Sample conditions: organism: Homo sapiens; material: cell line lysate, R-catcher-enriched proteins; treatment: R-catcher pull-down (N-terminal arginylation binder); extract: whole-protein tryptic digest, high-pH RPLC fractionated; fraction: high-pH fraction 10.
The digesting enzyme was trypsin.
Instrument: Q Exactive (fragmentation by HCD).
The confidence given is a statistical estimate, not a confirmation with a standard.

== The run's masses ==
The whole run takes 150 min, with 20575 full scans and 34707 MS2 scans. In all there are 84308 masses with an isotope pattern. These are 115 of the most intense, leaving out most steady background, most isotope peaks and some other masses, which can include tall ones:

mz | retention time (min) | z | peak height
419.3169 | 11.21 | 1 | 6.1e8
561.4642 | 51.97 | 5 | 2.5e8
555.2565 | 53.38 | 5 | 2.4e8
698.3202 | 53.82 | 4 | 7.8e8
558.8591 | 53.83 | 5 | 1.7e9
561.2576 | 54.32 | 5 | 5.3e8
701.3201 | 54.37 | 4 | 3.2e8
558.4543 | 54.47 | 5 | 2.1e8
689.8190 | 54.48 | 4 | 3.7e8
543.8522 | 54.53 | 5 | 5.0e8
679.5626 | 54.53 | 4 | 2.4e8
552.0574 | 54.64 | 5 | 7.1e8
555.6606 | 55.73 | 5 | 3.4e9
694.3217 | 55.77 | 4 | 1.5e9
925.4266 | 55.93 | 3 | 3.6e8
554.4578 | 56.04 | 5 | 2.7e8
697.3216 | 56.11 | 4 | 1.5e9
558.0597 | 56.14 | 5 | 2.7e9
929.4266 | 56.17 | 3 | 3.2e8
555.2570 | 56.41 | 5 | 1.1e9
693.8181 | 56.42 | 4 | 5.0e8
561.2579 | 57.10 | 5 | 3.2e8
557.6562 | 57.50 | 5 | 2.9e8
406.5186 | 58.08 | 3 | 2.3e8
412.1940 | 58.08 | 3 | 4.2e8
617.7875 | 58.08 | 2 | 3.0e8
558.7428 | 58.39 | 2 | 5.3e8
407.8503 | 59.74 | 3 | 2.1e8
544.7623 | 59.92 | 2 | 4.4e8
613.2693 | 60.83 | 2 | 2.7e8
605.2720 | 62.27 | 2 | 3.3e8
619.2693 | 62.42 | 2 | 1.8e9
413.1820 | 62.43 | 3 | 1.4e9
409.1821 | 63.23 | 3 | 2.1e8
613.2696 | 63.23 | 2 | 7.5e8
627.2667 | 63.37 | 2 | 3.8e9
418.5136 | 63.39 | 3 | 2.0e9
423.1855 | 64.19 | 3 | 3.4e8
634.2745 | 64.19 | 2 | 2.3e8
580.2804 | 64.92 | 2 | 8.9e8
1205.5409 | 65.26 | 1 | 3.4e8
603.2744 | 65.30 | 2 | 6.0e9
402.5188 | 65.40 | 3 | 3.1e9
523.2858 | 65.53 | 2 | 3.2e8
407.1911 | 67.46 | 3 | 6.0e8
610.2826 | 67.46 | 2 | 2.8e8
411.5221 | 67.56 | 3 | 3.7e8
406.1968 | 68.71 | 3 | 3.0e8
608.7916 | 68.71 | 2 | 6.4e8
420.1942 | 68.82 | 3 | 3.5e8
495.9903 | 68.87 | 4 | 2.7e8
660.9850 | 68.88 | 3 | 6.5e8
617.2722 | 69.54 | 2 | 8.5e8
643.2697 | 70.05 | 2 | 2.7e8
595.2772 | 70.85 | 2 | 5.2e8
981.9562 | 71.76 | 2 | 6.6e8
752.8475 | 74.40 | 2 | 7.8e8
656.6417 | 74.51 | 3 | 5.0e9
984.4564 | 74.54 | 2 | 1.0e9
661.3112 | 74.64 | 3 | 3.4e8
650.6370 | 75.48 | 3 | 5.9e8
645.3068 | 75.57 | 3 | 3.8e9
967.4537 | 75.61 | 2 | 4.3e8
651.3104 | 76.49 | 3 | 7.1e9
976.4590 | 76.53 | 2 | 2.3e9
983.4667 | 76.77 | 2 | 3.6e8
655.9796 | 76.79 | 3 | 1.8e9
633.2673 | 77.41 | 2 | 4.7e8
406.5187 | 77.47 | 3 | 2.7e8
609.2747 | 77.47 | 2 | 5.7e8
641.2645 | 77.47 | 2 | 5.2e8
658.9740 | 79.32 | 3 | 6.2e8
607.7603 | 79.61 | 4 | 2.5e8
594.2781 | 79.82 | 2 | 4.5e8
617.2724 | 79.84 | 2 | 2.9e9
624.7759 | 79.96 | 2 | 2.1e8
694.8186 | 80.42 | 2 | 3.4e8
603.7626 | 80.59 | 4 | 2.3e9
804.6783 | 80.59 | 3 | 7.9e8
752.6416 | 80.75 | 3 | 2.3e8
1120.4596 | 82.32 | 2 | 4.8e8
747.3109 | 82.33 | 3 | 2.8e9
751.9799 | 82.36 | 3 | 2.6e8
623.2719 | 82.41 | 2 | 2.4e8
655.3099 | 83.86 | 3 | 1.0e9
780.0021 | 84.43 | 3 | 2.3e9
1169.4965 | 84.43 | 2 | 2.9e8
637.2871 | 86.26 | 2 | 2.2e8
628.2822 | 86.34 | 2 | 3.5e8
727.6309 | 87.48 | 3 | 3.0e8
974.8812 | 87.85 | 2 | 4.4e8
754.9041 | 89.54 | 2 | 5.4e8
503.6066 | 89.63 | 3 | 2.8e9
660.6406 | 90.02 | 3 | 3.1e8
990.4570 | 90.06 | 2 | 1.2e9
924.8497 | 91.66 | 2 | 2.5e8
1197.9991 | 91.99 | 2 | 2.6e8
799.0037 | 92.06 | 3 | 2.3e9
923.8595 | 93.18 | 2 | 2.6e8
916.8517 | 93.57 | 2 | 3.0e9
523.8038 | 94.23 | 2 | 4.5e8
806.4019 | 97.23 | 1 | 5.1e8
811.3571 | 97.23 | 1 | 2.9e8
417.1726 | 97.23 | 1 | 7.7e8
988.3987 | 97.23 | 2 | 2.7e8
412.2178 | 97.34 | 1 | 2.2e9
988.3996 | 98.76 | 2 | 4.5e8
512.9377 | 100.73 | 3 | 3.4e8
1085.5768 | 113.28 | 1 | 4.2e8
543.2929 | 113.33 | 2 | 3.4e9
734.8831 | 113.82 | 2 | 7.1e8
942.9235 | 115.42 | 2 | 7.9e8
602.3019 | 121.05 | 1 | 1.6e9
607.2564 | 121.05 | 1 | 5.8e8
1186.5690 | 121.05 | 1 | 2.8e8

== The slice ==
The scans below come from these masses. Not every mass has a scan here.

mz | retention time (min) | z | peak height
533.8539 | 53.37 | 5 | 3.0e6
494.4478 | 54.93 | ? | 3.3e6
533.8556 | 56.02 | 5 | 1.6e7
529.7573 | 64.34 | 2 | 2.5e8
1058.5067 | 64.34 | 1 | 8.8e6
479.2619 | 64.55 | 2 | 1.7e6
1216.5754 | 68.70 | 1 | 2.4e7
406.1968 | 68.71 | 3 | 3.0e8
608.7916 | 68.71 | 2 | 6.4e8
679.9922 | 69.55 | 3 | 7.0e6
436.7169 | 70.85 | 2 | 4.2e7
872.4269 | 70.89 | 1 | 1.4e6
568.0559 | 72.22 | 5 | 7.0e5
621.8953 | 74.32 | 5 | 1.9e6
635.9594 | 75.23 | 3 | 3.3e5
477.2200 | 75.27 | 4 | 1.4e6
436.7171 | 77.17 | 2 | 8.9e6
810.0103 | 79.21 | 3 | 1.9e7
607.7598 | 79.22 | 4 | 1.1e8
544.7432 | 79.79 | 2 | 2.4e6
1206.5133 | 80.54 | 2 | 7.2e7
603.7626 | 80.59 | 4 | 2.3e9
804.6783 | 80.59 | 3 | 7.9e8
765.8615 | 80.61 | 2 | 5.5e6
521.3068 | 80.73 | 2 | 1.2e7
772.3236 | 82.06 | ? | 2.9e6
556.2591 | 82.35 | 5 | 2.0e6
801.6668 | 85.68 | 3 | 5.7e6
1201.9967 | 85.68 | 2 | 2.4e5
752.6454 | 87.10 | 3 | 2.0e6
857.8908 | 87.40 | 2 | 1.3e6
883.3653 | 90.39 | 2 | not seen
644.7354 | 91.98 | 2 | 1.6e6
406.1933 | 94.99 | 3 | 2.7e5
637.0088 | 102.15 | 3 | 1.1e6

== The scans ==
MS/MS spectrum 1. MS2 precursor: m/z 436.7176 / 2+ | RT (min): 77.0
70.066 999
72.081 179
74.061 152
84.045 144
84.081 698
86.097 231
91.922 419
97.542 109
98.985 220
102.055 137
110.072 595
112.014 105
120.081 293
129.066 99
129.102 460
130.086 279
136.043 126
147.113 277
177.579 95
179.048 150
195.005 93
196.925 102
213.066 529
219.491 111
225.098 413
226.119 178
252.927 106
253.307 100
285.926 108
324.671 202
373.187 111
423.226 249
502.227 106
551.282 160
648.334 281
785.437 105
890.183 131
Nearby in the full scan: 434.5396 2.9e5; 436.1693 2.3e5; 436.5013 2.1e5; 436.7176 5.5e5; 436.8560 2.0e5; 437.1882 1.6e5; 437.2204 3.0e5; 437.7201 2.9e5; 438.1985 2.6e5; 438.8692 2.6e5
Peak identities: 147.113 [y1+ +K], 423.226 [y3+ +FE], 551.282 [y4+ +Q], 648.334 [y5+ +P], 324.671 [y5++], 225.098 [b2+ +SH], 129.102 [y1-H2O+], 130.086 [y1-NH3+], 226.119 [PQ internal], 373.187 [PQF internal], 502.227 [PQFE internal], 70.066 [Imm-P], 84.045 [Imm-E-H2O], 84.081 [Imm-K-NH3], 102.055 [Imm-E], 110.072 [Imm-H], 120.081 [Imm-F]
Best match: SHPQFEK [95%]

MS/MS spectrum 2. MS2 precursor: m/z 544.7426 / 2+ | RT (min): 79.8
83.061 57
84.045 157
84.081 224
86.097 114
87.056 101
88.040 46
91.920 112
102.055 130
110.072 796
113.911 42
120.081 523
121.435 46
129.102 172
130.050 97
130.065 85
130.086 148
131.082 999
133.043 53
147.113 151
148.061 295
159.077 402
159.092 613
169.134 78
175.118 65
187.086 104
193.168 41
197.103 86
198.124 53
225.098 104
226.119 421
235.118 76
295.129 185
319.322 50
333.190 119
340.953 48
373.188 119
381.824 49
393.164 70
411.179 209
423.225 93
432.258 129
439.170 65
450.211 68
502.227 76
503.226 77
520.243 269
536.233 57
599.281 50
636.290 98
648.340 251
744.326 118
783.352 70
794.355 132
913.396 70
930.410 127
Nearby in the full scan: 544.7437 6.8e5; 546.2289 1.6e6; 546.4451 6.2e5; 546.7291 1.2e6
Peak identities: 148.061 [y1+ +E], 295.129 [y2+ +F], 520.243 [y4+ +PQ], 744.326 [y6+ +SH], 930.410 [y7+ +W], 159.077 [b2+ +AS], 794.355 [b7+], 130.050 [y1-H2O+], 502.227 [y4-H2O+], 131.082 [a2+], 536.233 [precursor-NH3++], 197.103 [SH-CO internal], 198.124 [PQ-CO internal], 225.098 [SH internal], 226.119 [PQ internal], 235.118 [HP internal], 373.188 [PQF internal], 393.164 [WSH-H2O internal], 411.179 [WSH internal], 450.211 [SHPQ internal], 84.045 [Imm-E-H2O], 102.055 [Imm-E], 110.072 [Imm-H], 120.081 [Imm-F], 159.092 [Imm-W]
Best match: ASWSHPQFE [98%]

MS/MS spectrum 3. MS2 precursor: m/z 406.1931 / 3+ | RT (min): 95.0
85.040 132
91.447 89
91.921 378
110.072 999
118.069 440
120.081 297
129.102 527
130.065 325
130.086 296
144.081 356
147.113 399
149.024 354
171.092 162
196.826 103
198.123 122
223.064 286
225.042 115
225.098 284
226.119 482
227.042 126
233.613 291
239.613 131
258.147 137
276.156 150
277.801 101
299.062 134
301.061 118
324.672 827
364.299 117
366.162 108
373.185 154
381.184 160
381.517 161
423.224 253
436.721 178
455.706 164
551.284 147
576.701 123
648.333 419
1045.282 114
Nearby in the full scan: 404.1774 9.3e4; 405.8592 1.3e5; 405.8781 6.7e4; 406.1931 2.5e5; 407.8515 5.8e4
Against scan 2, this peptide measures about 128.09 Da heavier. Moved by the same mass: that scan's y1+ to 276.156 (y2+ here), y2+ to 423.224 (y3+ here), y4+ to 648.333 (y5+ here).
Peak identities: 147.113 [y1+ +K], 276.156 [y2+ +E], 423.224 [y3+ +F], 551.284 [y4+ +Q], 648.333 [y5+ +P], 324.672 [y5++], 436.721 [y7++ +SH], 129.102 [y1-H2O+], 130.086 [y1-NH3+], 258.147 [y2-H2O+], 373.185 [PQF internal], 110.072 [Imm-H], 120.081 [Imm-F]
Best match: ASWSHPQFEK [90%]

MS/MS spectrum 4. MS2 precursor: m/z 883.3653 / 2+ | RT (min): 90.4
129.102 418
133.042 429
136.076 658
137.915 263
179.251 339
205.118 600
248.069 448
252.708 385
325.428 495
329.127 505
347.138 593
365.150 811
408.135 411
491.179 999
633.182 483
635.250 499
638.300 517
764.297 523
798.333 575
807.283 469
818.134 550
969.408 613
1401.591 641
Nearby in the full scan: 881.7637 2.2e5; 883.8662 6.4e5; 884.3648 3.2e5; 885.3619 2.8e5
Peak identities: 205.118 [y2+ +SV], 365.150 [y3+ +C(+57.02)], 638.300 [b5+], 798.333 [b6+ +C(+57.02)], 1401.591 [b11+], 347.138 [y3-H2O+], 491.179 [PDYD internal], 764.297 [PDYDLC(+57.02) internal], 133.042 [Imm-C(cam)], 136.076 [Imm-Y]
Best match: YKC(+57.02)SVC(+57.02)PDYDLC(+57.02)SV [90%]

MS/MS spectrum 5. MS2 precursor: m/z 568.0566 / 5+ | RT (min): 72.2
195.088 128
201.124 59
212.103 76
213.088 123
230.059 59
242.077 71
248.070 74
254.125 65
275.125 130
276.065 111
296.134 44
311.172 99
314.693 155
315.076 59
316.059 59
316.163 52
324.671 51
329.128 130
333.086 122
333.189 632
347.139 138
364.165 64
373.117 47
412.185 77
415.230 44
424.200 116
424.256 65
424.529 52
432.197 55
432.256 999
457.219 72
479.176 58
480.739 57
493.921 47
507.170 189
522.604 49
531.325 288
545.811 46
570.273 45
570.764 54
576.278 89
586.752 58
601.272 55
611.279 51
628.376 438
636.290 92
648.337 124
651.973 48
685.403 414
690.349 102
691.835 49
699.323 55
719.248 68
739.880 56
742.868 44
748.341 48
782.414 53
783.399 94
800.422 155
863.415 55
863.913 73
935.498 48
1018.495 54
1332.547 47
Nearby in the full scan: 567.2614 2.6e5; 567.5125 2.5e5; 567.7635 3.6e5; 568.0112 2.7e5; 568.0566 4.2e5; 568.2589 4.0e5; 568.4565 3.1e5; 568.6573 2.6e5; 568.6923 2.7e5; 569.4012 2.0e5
Peak identities: 545.811 [y10++], 690.349 [y12++ +C(+57.02)E], 739.880 [y13++ +V], 783.399 [y14++ +S], 522.604 [y14+++], 863.415 [y15++ +C(+57.02)], 651.973 [y17+++ +DL], 248.070 [b2+ +C(+57.02)S], 347.139 [b3+ +V], 507.170 [b4+ +C(+57.02)], 719.248 [b6+ +PD], 230.059 [b2-H2O+], 329.128 [b3-H2O+], 479.176 [a4+], 863.913 [y15++ iso1]
Best match: C(+57.02)SVC(+57.02)PDYDLC(+57.02)SVC(+57.02)EGKGLHRGHTK at M+1 [90%]

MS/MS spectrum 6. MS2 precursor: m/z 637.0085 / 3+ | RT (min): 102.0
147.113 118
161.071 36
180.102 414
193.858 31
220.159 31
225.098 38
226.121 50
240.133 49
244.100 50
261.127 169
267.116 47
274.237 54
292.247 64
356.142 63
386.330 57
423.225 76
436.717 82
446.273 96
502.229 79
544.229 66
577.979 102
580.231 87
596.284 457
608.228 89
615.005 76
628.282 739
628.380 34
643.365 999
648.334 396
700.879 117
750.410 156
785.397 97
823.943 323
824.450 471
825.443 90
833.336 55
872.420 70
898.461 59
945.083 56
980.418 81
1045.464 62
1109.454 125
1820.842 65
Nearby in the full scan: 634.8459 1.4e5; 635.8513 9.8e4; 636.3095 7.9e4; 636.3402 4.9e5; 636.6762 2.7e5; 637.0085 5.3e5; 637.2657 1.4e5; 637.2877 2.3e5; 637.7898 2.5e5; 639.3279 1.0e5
Peak identities: 446.273 [y4+], 643.365 [y12++], 700.879 [y13++ +D], 750.410 [y14++ +V], 823.943 [y15++ +F], 261.127 [b2+ +IM(+15.99)], 615.005 [precursor-CH4SO+++], 824.450 [y15++ iso1]
Best match: IM(+15.99)FVDPSLTVRADITGR at M+2 [90%]

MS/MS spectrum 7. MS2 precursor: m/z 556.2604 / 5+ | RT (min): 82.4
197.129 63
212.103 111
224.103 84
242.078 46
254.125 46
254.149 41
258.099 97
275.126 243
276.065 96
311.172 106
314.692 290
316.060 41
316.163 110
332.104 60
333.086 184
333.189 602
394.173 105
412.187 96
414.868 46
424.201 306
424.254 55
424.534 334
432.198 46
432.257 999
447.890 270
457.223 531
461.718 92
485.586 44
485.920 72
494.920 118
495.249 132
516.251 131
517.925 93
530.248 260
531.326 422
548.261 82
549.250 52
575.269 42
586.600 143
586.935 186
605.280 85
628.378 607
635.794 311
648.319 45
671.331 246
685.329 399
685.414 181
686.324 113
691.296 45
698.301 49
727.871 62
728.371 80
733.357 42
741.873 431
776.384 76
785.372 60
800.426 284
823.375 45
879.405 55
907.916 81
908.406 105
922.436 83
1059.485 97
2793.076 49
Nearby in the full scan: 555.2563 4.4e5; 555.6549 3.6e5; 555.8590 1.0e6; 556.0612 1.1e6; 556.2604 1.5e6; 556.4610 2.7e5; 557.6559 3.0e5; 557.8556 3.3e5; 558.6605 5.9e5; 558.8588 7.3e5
Peak identities: 333.189 [y3+ +GTR], 432.257 [y4+ +V], 531.326 [y5+ +V], 628.378 [y6+ +P], 314.692 [y6++], 316.163 [y3-NH3+], 254.149 [GPV internal], 311.172 [PNV internal], 332.104 [GC(+57.02)N internal], 333.086 [C(+57.02)DG internal], 424.254 [PNVI internal]
Best match: QEAPRNMVHPNVIC(+57.02)DGC(+57.02)NGPVVGTR [60%]

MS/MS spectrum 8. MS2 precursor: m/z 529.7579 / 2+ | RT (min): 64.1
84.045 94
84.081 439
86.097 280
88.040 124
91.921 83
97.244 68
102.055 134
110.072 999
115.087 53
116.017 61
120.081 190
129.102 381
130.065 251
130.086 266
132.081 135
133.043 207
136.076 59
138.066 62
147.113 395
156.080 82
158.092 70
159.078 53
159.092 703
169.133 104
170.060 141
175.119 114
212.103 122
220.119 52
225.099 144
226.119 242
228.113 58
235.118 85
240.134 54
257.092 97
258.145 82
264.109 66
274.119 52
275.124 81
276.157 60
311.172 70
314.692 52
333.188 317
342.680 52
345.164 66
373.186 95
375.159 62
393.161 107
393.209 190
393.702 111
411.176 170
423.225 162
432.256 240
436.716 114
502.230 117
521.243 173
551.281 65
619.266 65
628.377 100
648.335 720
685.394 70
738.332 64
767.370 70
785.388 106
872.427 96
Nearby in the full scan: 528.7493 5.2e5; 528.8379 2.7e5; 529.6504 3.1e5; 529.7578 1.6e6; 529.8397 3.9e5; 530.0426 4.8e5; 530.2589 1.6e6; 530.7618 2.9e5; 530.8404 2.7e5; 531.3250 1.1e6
Compared with scan 3, the neutral mass is about 158.06 Da lighter. Recurring here: that scan's y1+, y2+, y3+, y4+, y5+ and y7++.
Peak identities: 147.113 [y1+ +K], 276.157 [y2+ +E], 423.225 [y3+ +F], 551.281 [y4+ +Q], 648.335 [y5+ +P], 785.388 [y6+ +H], 393.209 [y6++], 872.427 [y7+ +S], 436.716 [y7++], 274.119 [b2+ +WS], 411.176 [b3+ +H], 129.102 [y1-H2O+], 130.086 [y1-NH3+], 258.145 [y2-H2O+], 767.370 [y6-H2O+], 393.161 [b3-H2O+], 619.266 [b5-NH3+], 521.243 [precursor-NH3++], 225.099 [SH internal], 226.119 [PQ internal], 235.118 [HP internal], 373.186 [PQF internal], 502.230 [PQFE internal], 84.045 [Imm-E-H2O], 84.081 [Imm-K-NH3], 102.055 [Imm-E], 110.072 [Imm-H], 120.081 [Imm-F], 159.092 [Imm-W]
Best match: WSHPQFEK [99%]

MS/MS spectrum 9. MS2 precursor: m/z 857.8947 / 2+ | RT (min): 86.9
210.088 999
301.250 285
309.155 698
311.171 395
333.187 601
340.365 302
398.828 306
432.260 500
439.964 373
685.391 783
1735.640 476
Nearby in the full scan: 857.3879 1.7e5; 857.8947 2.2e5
Peak identities: 333.187 [y3+ +GTR], 432.260 [y4+ +V], 685.391 [y7+ +GPV], 311.171 [b3+ +PNV]
Best match: PNVIC(+57.02)DGC(+57.02)NGPVVGTR [50%]

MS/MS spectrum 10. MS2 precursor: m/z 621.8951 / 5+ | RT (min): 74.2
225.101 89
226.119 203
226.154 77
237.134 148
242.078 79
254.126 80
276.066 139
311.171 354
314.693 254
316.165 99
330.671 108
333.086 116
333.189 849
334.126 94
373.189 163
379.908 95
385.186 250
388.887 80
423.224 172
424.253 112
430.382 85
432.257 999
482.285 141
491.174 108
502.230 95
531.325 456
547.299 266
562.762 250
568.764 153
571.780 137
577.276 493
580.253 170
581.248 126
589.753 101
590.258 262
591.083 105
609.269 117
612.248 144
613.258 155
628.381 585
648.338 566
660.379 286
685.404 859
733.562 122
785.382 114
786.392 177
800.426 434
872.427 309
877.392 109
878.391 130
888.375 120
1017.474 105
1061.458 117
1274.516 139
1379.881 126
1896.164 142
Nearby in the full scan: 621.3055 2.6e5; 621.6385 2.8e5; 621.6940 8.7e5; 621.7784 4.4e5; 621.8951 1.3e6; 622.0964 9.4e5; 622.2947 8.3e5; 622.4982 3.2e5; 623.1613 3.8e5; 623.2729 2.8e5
Peak identities: 333.189 [y3+ +GTR], 432.257 [y4+ +V], 531.325 [y5+ +V], 628.381 [y6+ +P], 314.693 [y6++], 685.404 [y7+ +G], 316.165 [y3-NH3+], 1274.516 [y12-NH3+], 311.171 [PNV internal], 333.086 [C(+57.02)DG internal], 373.189 [VIC(+57.02) internal], 424.253 [PNVI internal]
Best match: PC(+57.02)AQEAPRNMVHPNVIC(+57.02)DGC(+57.02)NGPVVGTR [60%]

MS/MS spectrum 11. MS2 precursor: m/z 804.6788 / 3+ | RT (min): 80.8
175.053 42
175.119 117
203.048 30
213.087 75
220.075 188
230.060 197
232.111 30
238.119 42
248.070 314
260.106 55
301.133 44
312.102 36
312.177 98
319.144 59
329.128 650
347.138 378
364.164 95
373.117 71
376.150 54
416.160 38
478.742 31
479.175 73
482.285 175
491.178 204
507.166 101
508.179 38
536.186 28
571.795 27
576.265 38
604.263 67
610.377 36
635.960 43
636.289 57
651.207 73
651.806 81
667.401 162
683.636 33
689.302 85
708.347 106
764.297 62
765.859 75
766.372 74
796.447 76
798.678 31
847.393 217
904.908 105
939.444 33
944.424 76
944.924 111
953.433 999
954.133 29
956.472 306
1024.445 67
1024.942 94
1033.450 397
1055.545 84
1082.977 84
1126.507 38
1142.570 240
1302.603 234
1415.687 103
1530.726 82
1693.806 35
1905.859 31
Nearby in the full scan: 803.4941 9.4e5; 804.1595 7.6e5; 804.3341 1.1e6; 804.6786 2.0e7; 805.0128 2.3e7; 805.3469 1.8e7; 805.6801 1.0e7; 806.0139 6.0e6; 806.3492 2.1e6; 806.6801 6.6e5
Peak identities: 175.119 [y1+ +R], 312.177 [y2+ +H], 482.285 [y4+ +GL], 610.377 [y5+ +K], 667.401 [y6+ +G], 796.447 [y7+ +E], 956.472 [y8+ +C(+57.02)], 478.742 [y8++], 1055.545 [y9+ +V], 1142.570 [y10+ +S], 571.795 [y10++], 1302.603 [y11+ +C(+57.02)], 651.806 [y11++], 1415.687 [y12+ +L], 708.347 [y12++], 1530.726 [y13+ +D], 765.859 [y13++], 847.393 [y14++ +Y], 904.908 [y15++ +D], 1905.859 [y16+ +P], 953.433 [y16++], 1033.450 [y17++ +C(+57.02)], 689.302 [y17+++], 1082.977 [y18++ +V], 1126.507 [y19++ +S], 248.070 [b2+ +C(+57.02)S], 347.138 [b3+ +V], 507.166 [b4+ +C(+57.02)], 939.444 [y8-NH3+], 944.424 [y16-H2O++], 944.924 [y16-NH3++], 1024.445 [y17-H2O++], 1024.942 [y17-NH3++], 230.060 [b2-H2O+], 329.128 [b3-H2O+], 220.075 [a2+], 319.144 [a3+], 479.175 [a4+], 798.678 [precursor-H2O+++], 213.087 [PD internal], 232.111 [VC(+57.02)-CO internal], 260.106 [VC(+57.02) internal], 373.117 [C(+57.02)PD internal], 376.150 [PDY internal], 491.178 [PDYD internal], 604.263 [PDYDL internal], 764.297 [PDYDLC(+57.02) internal]
Best match: C(+57.02)SVC(+57.02)PDYDLC(+57.02)SVC(+57.02)EGKGLHR [99%]

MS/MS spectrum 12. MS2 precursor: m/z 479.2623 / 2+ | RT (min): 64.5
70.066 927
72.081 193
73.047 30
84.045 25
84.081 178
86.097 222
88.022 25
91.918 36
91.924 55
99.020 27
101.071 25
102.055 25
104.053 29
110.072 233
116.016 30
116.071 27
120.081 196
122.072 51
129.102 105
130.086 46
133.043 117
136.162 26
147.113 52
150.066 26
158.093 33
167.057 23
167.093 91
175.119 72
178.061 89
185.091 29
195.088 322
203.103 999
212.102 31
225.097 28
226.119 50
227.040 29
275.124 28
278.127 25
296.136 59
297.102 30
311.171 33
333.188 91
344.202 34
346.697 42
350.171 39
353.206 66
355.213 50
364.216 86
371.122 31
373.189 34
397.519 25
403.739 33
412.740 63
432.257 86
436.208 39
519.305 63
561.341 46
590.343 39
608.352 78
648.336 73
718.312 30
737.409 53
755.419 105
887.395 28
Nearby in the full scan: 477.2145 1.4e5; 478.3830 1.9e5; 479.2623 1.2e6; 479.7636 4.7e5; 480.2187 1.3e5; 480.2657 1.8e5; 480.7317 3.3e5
Peak identities: 203.103 [y2+ +PS], 350.171 [y3+ +F], 195.088 [b2+ +GH], 296.136 [b3+ +T], 608.352 [b6+ +KLA], 755.419 [b7+ +F], 185.091 [y2-H2O+], 278.127 [b3-H2O+], 519.305 [b5-H2O+], 590.343 [b6-H2O+], 737.409 [b7-H2O+], 167.093 [a2+], 70.066 [Imm-P], 84.081 [Imm-K-NH3], 86.097 [Imm-L/I], 110.072 [Imm-H], 120.081 [Imm-F]
Best match: GHTKLAFPS [95%]

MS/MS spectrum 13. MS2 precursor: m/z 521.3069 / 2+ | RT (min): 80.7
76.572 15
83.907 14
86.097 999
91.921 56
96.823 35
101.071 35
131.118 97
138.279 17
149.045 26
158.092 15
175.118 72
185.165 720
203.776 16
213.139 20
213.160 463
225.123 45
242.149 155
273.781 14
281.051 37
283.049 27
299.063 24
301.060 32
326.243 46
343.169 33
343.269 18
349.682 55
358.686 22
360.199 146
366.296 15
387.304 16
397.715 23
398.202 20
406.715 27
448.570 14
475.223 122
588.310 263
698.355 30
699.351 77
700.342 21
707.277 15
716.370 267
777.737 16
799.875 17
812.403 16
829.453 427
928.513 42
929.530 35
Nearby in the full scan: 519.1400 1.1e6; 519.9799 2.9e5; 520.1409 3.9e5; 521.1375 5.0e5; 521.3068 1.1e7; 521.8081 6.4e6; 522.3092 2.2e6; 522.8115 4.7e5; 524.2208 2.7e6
Peak identities: 175.118 [y1+ +R], 360.199 [y3+ +NA], 475.223 [y4+ +D], 588.310 [y5+ +I], 716.370 [y6+ +Q], 358.686 [y6++], 829.453 [y7+ +L], 213.160 [b2+ +VL], 326.243 [b3+ +L], 158.092 [y1-NH3+], 343.169 [y3-NH3+], 698.355 [y6-H2O+], 349.682 [y6-H2O++], 406.715 [y7-NH3++], 185.165 [a2+], 242.149 [LQ internal], 86.097 [Imm-L/I], 101.071 [Imm-Q]
Best match: VLLQIDNAR [80%]; IVLQIDNAR [15%]

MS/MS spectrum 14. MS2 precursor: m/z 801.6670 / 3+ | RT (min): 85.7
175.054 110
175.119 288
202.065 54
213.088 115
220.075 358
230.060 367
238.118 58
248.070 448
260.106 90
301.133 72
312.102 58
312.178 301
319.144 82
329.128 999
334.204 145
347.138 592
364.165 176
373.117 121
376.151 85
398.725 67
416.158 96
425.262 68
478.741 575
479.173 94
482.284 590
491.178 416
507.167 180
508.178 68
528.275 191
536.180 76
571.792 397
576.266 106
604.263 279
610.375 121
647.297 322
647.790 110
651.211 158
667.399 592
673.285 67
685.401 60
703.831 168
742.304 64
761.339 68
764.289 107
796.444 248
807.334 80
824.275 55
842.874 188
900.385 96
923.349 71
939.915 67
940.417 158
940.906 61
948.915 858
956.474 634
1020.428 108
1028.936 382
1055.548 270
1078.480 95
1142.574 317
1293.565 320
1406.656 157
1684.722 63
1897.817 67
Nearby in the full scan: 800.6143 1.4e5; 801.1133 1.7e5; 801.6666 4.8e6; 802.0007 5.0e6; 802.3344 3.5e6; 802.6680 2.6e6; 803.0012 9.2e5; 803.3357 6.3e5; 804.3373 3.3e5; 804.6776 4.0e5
Relative to scan 11, this peptide measures about 9.04 Da lighter. Recurring here: scan 11's y5+, y6+, y7+, y8+, y8++, y9+, y10+ and y10++. Shifted by that mass, divided by the ion's charge: scan 11's y11+ to 1293.565, y12+ to 1406.656, y12++ to 703.831, y13++ to 761.339, y14++ to 842.874.
Peak identities: 175.119 [y1+ +R], 312.178 [y2+ +H], 425.262 [y3+ +L], 482.284 [y4+ +G], 610.375 [y5+ +K], 667.399 [y6+ +G], 334.204 [y6++], 796.444 [y7+ +E], 398.725 [y7++], 956.474 [y8+ +C(+57.02)], 478.741 [y8++], 1055.548 [y9+ +V], 528.275 [y9++], 1142.574 [y10+ +S], 571.792 [y10++], 1293.565 [y11+ +C(+47.98)], 1406.656 [y12+ +L], 703.831 [y12++], 761.339 [y13++ +D], 842.874 [y14++ +Y], 900.385 [y15++ +D], 948.915 [y16++ +P], 1028.936 [y17++ +C(+57.02)], 248.070 [b2+ +C(+57.02)S], 347.138 [b3+ +V], 507.167 [b4+ +C(+57.02)], 939.915 [y16-H2O++], 230.060 [b2-H2O+], 329.128 [b3-H2O+], 220.075 [a2+], 319.144 [a3+], 479.173 [a4+], 213.088 [PD internal], 260.106 [VC(+57.02) internal], 373.117 [C(+57.02)PD internal], 376.151 [PDY internal], 491.178 [PDYD internal], 536.180 [C(+57.02)PDY internal], 604.263 [PDYDL internal]
Best match: C(+57.02)SVC(+57.02)PDYDLC(+47.98)SVC(+57.02)EGKGLHR [90%]

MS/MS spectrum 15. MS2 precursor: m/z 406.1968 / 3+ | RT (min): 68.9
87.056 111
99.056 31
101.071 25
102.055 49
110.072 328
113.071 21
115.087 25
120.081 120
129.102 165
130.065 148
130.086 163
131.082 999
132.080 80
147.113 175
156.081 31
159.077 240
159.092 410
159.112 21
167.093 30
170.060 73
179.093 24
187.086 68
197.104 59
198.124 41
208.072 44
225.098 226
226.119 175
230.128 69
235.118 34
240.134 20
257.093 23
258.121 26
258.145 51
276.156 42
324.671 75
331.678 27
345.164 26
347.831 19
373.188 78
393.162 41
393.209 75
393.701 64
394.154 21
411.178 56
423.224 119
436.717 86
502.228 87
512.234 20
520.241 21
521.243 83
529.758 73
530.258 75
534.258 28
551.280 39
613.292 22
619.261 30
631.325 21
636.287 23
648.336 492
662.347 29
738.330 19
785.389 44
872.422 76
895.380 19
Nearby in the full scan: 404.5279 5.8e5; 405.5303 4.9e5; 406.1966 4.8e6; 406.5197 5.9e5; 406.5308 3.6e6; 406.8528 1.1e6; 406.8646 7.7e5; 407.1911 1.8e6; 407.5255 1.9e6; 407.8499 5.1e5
Same precursor as scan 3, but 26 min earlier. Shared peaks include that scan's y1+, y2+, y3+, y4+, y5+, y5++ and y7++.
Peak identities: 147.113 [y1+ +K], 276.156 [y2+ +E], 423.224 [y3+ +F], 551.280 [y4+ +Q], 648.336 [y5+ +P], 324.671 [y5++], 785.389 [y6+ +H], 872.422 [y7+ +S], 436.717 [y7++], 529.758 [y8++ +W], 159.077 [b2+ +AS], 129.102 [y1-H2O+], 130.086 [y1-NH3+], 258.145 [y2-H2O+], 534.258 [y4-NH3+], 521.243 [y8-NH3++], 131.082 [a2+], 197.104 [SH-CO internal], 198.124 [PQ-CO internal], 225.098 [SH internal], 226.119 [PQ internal], 235.118 [HP internal], 373.188 [PQF internal], 411.178 [WSH internal], 502.228 [PQFE internal], 101.071 [Imm-Q], 102.055 [Imm-E], 110.072 [Imm-H], 120.081 [Imm-F], 159.092 [Imm-W], 530.258 [y8++ iso1]
Best match: ASWSHPQFEK [99%]

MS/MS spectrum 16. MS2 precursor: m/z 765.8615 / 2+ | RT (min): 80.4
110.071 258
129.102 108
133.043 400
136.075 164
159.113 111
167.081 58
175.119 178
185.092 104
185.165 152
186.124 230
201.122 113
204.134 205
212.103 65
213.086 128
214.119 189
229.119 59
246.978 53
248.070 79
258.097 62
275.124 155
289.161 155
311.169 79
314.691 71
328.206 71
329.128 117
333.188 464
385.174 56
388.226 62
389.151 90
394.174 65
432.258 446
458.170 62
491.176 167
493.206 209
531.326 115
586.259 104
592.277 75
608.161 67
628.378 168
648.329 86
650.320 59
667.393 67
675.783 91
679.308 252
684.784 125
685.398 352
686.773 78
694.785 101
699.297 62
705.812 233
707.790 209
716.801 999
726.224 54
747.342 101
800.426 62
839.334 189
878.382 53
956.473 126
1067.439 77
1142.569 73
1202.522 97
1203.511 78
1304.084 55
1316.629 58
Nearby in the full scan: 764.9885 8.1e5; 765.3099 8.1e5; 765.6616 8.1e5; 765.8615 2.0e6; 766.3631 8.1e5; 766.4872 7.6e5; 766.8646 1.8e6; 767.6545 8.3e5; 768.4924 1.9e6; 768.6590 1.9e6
Against scan 11, this peptide measures about 881.31 Da lighter. The two peak together, so the shorter may have broken off the longer in the ion source. Recurring here: scan 11's y1+, y6+, y8+ and y10+.
Peak identities: 175.119 [y1+ +R], 667.393 [y6+], 956.473 [y8+ +C(+57.02)E], 1142.569 [y10+ +SV], 229.119 [b2+ +DL], 389.151 [b3+ +C(+57.02)], 458.170 [b4-H2O+], 1202.522 [b11-NH3+], 201.122 [a2+], 110.071 [Imm-H], 133.043 [Imm-C(cam)]
Best match: DLC(+57.02)SVC(+57.02)EGKGLHR [70%]

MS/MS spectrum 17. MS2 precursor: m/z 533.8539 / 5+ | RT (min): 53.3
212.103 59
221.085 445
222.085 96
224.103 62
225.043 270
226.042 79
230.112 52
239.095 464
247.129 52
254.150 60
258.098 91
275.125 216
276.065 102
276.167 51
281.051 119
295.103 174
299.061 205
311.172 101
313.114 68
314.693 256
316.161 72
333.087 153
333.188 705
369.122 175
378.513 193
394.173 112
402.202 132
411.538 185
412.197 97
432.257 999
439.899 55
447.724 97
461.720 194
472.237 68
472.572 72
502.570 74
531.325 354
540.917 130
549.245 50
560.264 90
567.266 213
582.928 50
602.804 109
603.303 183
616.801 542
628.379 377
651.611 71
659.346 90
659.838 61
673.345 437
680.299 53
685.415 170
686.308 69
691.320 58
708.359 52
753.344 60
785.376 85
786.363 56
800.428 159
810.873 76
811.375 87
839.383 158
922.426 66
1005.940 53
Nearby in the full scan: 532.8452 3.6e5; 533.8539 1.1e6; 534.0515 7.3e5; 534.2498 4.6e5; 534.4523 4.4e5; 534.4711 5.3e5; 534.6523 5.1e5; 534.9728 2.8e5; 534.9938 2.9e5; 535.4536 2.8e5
Peak identities: 276.167 [y2+ +TR], 333.188 [y3+ +G], 432.257 [y4+ +V], 531.325 [y5+ +V], 628.379 [y6+ +P], 314.693 [y6++], 316.161 [y3-NH3+], 254.150 [GPV internal], 311.172 [PNV internal], 333.087 [C(+57.02)DG internal]
Best match: EAPRNM(+15.99)VHPNVIC(+57.02)DGC(+57.02)NGPVVGTR [55%]

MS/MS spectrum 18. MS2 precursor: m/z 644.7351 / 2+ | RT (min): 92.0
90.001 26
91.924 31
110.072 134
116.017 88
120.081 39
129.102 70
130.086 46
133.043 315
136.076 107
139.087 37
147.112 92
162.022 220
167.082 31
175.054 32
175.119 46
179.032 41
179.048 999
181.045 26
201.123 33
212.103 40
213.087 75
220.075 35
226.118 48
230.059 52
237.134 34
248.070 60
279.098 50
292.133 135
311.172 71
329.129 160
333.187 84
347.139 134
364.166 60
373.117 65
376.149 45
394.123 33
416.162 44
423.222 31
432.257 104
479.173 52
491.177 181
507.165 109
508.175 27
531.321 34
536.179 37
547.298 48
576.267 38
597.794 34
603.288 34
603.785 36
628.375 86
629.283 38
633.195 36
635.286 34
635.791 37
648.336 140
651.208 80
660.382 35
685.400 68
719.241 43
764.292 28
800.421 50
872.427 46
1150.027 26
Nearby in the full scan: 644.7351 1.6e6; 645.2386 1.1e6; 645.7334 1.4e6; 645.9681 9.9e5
Against scan 11, this peptide measures about 1123.56 Da lighter. The peaks in common include scan 11's b2+, b3+ and b4+. Moved by the same mass: that scan's y11+ to 179.048 (y1+ here), y12+ to 292.133 (y2+ here).
Peak identities: 179.048 [y1+ +C(+57.02)], 292.133 [y2+ +L], 248.070 [b2+ +C(+57.02)S], 347.139 [b3+ +V], 507.165 [b4+ +C(+57.02)], 764.292 [y6-H2O+], 230.059 [b2-H2O+], 329.129 [b3-H2O+], 133.043 [a1+], 220.075 [a2+], 479.173 [a4+], 213.087 [PD internal], 279.098 [DY internal], 373.117 [C(+57.02)PD internal], 376.149 [PDY internal], 394.123 [DYD internal], 491.177 [PDYD internal], 536.179 [C(+57.02)PDY internal], 136.076 [Imm-Y]
Best match: C(+57.02)SVC(+57.02)PDYDLC(+57.02) [99%]

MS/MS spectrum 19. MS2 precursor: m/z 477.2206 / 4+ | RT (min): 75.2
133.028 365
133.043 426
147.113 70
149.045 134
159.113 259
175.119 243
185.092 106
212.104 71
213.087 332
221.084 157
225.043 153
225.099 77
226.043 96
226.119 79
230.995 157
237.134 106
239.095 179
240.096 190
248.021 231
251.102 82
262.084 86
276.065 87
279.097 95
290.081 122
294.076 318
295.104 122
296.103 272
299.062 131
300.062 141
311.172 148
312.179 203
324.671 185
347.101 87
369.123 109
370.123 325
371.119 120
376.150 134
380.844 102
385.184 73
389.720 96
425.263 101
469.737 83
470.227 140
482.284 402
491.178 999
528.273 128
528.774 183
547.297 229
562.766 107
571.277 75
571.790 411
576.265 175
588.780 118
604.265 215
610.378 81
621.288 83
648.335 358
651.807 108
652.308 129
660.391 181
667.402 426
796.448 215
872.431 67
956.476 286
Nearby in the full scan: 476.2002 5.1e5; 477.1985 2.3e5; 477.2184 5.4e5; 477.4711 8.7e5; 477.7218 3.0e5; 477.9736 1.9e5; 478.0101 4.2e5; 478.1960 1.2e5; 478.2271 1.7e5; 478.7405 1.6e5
Compared with scan 11, this peptide measures about 506.16 Da lighter. The peaks in common include that scan's y2+, y4+, y5+, y6+, y7+, y8+, y10++ and y11++.
Peak identities: 175.119 [y1+ +R], 312.179 [y2+ +H], 425.263 [y3+ +L], 482.284 [y4+ +G], 610.378 [y5+ +K], 667.402 [y6+ +G], 796.448 [y7+ +E], 956.476 [y8+ +C(+57.02)], 528.273 [y9++ +V], 571.790 [y10++ +S], 651.807 [y11++ +C(+57.02)], 213.087 [b2+ +PD], 376.150 [b3+ +Y], 491.178 [b4+ +D], 604.265 [b5+ +L], 389.720 [y7-H2O++], 469.737 [y8-H2O++], 470.227 [y8-NH3++], 185.092 [a2+], 576.265 [a5+], 347.101 [C(+57.02)EG internal], 133.043 [Imm-C(cam)], 652.308 [y11++ iso1]
Best match: PDYDLC(+57.02)SVC(+57.02)EGKGLHR [99%]

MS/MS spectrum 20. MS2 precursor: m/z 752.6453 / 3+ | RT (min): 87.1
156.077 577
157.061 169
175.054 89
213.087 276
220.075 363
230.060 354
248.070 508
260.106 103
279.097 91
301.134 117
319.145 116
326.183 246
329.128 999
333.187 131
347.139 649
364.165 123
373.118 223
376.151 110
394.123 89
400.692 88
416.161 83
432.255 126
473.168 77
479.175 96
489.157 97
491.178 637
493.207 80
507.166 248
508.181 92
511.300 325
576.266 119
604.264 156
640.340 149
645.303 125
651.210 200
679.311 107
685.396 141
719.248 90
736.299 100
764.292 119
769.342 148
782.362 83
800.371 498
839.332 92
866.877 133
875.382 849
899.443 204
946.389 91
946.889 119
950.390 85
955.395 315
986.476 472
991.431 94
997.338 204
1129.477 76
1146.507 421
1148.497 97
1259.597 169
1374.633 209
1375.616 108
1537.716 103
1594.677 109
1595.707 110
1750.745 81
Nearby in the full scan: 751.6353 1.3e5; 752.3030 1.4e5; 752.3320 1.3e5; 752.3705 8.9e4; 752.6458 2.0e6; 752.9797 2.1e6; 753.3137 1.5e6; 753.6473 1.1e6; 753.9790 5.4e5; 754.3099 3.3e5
Against scan 11, the neutral mass is about 156.10 Da lighter. Recurring here: that scan's b2+, b3+ and b4+. Shifted by that mass: that scan's y2+ to 156.077 (y1+ here), y4+ to 326.183 (y3+ here), y6+ to 511.300 (y5+ here), y7+ to 640.340 (y6+ here), y8+ to 800.371 (y7+ here).
Peak identities: 156.077 [y1+ +H], 326.183 [y3+ +GL], 511.300 [y5+ +GK], 640.340 [y6+ +E], 800.371 [y7+ +C(+57.02)], 400.692 [y7++], 899.443 [y8+ +V], 986.476 [y9+ +S], 1146.507 [y10+ +C(+57.02)], 1259.597 [y11+ +L], 1374.633 [y12+ +D], 769.342 [y13++ +Y], 875.382 [y15++ +PD], 955.395 [y16++ +C(+57.02)], 248.070 [b2+ +C(+57.02)S], 347.139 [b3+ +V], 507.166 [b4+ +C(+57.02)], 719.248 [b6+ +PD], 997.338 [b8+ +YD], 782.362 [y7-H2O+], 1129.477 [y10-NH3+], 866.877 [y15-NH3++], 946.389 [y16-H2O++], 946.889 [y16-NH3++], 230.060 [b2-H2O+], 329.128 [b3-H2O+], 489.157 [b4-H2O+], 220.075 [a2+], 319.145 [a3+], 479.175 [a4+], 213.087 [PD internal], 260.106 [VC(+57.02) internal], 279.097 [DY internal], 373.118 [C(+57.02)PD internal], 376.151 [PDY internal], 394.123 [DYD internal], 491.178 [PDYD internal], 604.264 [PDYDL internal], 764.292 [PDYDLC(+57.02) internal]
Best match: C(+57.02)SVC(+57.02)PDYDLC(+57.02)SVC(+57.02)EGKGLH [99%]

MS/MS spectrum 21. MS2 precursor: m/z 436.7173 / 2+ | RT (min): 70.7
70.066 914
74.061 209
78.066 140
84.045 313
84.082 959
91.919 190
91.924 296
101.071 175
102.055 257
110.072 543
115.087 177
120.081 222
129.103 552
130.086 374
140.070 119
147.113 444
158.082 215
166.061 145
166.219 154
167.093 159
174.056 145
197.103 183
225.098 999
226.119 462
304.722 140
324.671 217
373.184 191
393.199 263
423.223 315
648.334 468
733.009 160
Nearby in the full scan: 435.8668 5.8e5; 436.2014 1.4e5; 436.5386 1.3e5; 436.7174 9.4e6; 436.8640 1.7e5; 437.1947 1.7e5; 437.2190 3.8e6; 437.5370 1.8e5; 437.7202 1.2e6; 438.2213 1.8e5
Same precursor as scan 1, but 6 min earlier. The peaks in common include that scan's b2+, y1+, y3+, y5+ and y5++.
Peak identities: 147.113 [y1+ +K], 423.223 [y3+ +FE], 648.334 [y5+ +PQ], 324.671 [y5++], 393.199 [y6++ +H], 225.098 [b2+ +SH], 129.103 [y1-H2O+], 130.086 [y1-NH3+], 197.103 [a2+], 226.119 [PQ internal], 373.184 [PQF internal], 70.066 [Imm-P], 84.045 [Imm-E-H2O], 84.082 [Imm-K-NH3], 101.071 [Imm-Q], 102.055 [Imm-E], 110.072 [Imm-H], 120.081 [Imm-F]
Best match: SHPQFEK [95%]

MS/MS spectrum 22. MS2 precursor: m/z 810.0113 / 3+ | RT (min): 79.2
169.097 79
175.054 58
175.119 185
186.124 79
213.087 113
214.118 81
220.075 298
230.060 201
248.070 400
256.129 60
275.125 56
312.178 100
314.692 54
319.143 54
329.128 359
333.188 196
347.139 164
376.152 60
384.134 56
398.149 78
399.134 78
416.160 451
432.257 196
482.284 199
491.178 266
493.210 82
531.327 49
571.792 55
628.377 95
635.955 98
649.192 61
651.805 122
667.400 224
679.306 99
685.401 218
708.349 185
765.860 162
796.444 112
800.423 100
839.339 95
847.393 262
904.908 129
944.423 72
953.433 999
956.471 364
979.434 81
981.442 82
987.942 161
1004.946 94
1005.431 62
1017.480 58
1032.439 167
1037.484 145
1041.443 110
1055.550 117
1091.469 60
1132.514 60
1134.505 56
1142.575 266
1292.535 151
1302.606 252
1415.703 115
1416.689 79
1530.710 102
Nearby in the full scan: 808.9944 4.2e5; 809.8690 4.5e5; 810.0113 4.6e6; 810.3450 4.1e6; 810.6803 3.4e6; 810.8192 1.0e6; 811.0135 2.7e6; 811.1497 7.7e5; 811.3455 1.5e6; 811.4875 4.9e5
Against scan 11, the neutral mass is about 16.00 Da heavier. Shared peaks include that scan's y11+, y11++, y12+, y12++, y13+, y13++, y14++ and y15++. Moved by the same mass, divided by the ion's charge: scan 11's y17++ to 1041.443, y19++ to 1134.505.
Peak identities: 175.119 [y1+ +R], 312.178 [y2+ +H], 482.284 [y4+ +GL], 667.400 [y6+ +GK], 796.444 [y7+ +E], 956.471 [y8+ +C(+57.02)], 1055.550 [y9+ +V], 1142.575 [y10+ +S], 571.792 [y10++], 1302.606 [y11+ +C(+57.02)], 651.805 [y11++], 1415.703 [y12+ +L], 708.349 [y12++], 1530.710 [y13+ +D], 765.860 [y13++], 847.393 [y14++ +Y], 904.908 [y15++ +D], 1041.443 [y17++ +C(+57.02)P(+15.99)], 1134.505 [y19++ +SV], 248.070 [b2+ +C(+57.02)S], 347.139 [b3+ +V], 1032.439 [y17-H2O++], 230.060 [b2-H2O+], 329.128 [b3-H2O+], 220.075 [a2+], 319.143 [a3+], 186.124 [GK internal]
Best match: C(+57.02)SVC(+57.02)P(+15.99)DYDLC(+57.02)SVC(+57.02)EGKGLHR [90%]

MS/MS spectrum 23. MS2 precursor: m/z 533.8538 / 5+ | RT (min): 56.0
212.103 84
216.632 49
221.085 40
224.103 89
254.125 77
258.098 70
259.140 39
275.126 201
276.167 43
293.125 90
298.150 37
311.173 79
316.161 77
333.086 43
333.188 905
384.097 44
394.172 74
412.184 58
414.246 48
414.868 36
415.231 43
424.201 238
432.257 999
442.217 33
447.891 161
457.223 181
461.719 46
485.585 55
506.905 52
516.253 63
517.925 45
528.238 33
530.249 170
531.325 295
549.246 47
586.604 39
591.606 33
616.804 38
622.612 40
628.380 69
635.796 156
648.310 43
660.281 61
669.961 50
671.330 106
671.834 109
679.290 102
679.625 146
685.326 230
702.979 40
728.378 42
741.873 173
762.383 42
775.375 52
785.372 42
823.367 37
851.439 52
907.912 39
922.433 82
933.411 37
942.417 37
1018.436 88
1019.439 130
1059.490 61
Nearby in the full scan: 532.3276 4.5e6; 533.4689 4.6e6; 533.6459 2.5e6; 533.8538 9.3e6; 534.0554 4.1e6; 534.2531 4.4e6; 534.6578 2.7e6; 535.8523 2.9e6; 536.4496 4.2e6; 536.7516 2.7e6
Peak identities: 276.167 [y2+ +TR], 333.188 [y3+ +G], 432.257 [y4+ +V], 216.632 [y4++], 531.325 [y5+ +V], 628.380 [y6+ +P], 1019.439 [b18++], 259.140 [y2-NH3+], 316.161 [y3-NH3+], 414.246 [y4-H2O+], 415.231 [y4-NH3+], 530.249 [precursor-H2O^5], 212.103 [PN internal], 311.173 [PNV internal], 333.086 [C(+57.02)DG internal]
Best match: EAPRNM(+15.99)VHPNVIC(+57.02)DGC(+57.02)NGPVVGTR [55%]

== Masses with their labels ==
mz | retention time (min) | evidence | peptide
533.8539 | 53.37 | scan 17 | EAPRNM(+15.99)VHPNVIC(+57.02)DGC(+57.02)NGPVVGTR (uncertain)
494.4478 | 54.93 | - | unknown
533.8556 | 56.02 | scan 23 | EAPRNM(+15.99)VHPNVIC(+57.02)DGC(+57.02)NGPVVGTR (uncertain)
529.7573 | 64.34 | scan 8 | WSHPQFEK
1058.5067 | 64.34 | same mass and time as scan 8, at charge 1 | WSHPQFEK
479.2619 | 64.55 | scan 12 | GHTKLAFPS
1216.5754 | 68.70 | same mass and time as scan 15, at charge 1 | ASWSHPQFEK
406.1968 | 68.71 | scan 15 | ASWSHPQFEK
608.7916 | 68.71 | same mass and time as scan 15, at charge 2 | ASWSHPQFEK
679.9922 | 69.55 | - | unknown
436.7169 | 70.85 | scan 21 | SHPQFEK
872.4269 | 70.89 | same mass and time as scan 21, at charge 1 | SHPQFEK
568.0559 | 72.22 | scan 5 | C(+57.02)SVC(+57.02)PDYDLC(+57.02)SVC(+57.02)EGKGLHRGHTK at M+1
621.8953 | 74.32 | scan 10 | PC(+57.02)AQEAPRNMVHPNVIC(+57.02)DGC(+57.02)NGPVVGTR (uncertain)
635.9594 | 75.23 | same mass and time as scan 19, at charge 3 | PDYDLC(+57.02)SVC(+57.02)EGKGLHR
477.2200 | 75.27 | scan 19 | PDYDLC(+57.02)SVC(+57.02)EGKGLHR
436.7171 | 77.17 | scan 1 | SHPQFEK
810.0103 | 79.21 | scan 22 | C(+57.02)SVC(+57.02)P(+15.99)DYDLC(+57.02)SVC(+57.02)EGKGLHR
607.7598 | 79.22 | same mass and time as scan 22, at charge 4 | C(+57.02)SVC(+57.02)P(+15.99)DYDLC(+57.02)SVC(+57.02)EGKGLHR
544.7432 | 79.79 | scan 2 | ASWSHPQFE
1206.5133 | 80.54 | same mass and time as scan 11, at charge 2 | C(+57.02)SVC(+57.02)PDYDLC(+57.02)SVC(+57.02)EGKGLHR
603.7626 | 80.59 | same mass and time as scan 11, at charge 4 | C(+57.02)SVC(+57.02)PDYDLC(+57.02)SVC(+57.02)EGKGLHR
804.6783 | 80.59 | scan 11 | C(+57.02)SVC(+57.02)PDYDLC(+57.02)SVC(+57.02)EGKGLHR
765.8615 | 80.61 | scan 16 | DLC(+57.02)SVC(+57.02)EGKGLHR (uncertain)
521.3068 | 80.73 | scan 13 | VLLQIDNAR (uncertain)
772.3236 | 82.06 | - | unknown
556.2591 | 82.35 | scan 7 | QEAPRNMVHPNVIC(+57.02)DGC(+57.02)NGPVVGTR (uncertain)
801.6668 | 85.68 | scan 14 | C(+57.02)SVC(+57.02)PDYDLC(+47.98)SVC(+57.02)EGKGLHR
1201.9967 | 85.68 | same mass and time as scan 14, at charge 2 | C(+57.02)SVC(+57.02)PDYDLC(+47.98)SVC(+57.02)EGKGLHR
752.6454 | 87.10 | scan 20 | C(+57.02)SVC(+57.02)PDYDLC(+57.02)SVC(+57.02)EGKGLH
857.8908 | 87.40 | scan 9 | PNVIC(+57.02)DGC(+57.02)NGPVVGTR (only a guess)
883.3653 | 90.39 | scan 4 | YKC(+57.02)SVC(+57.02)PDYDLC(+57.02)SV
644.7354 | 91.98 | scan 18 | C(+57.02)SVC(+57.02)PDYDLC(+57.02)
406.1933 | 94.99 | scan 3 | ASWSHPQFEK
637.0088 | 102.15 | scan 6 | IM(+15.99)FVDPSLTVRADITGR at M+2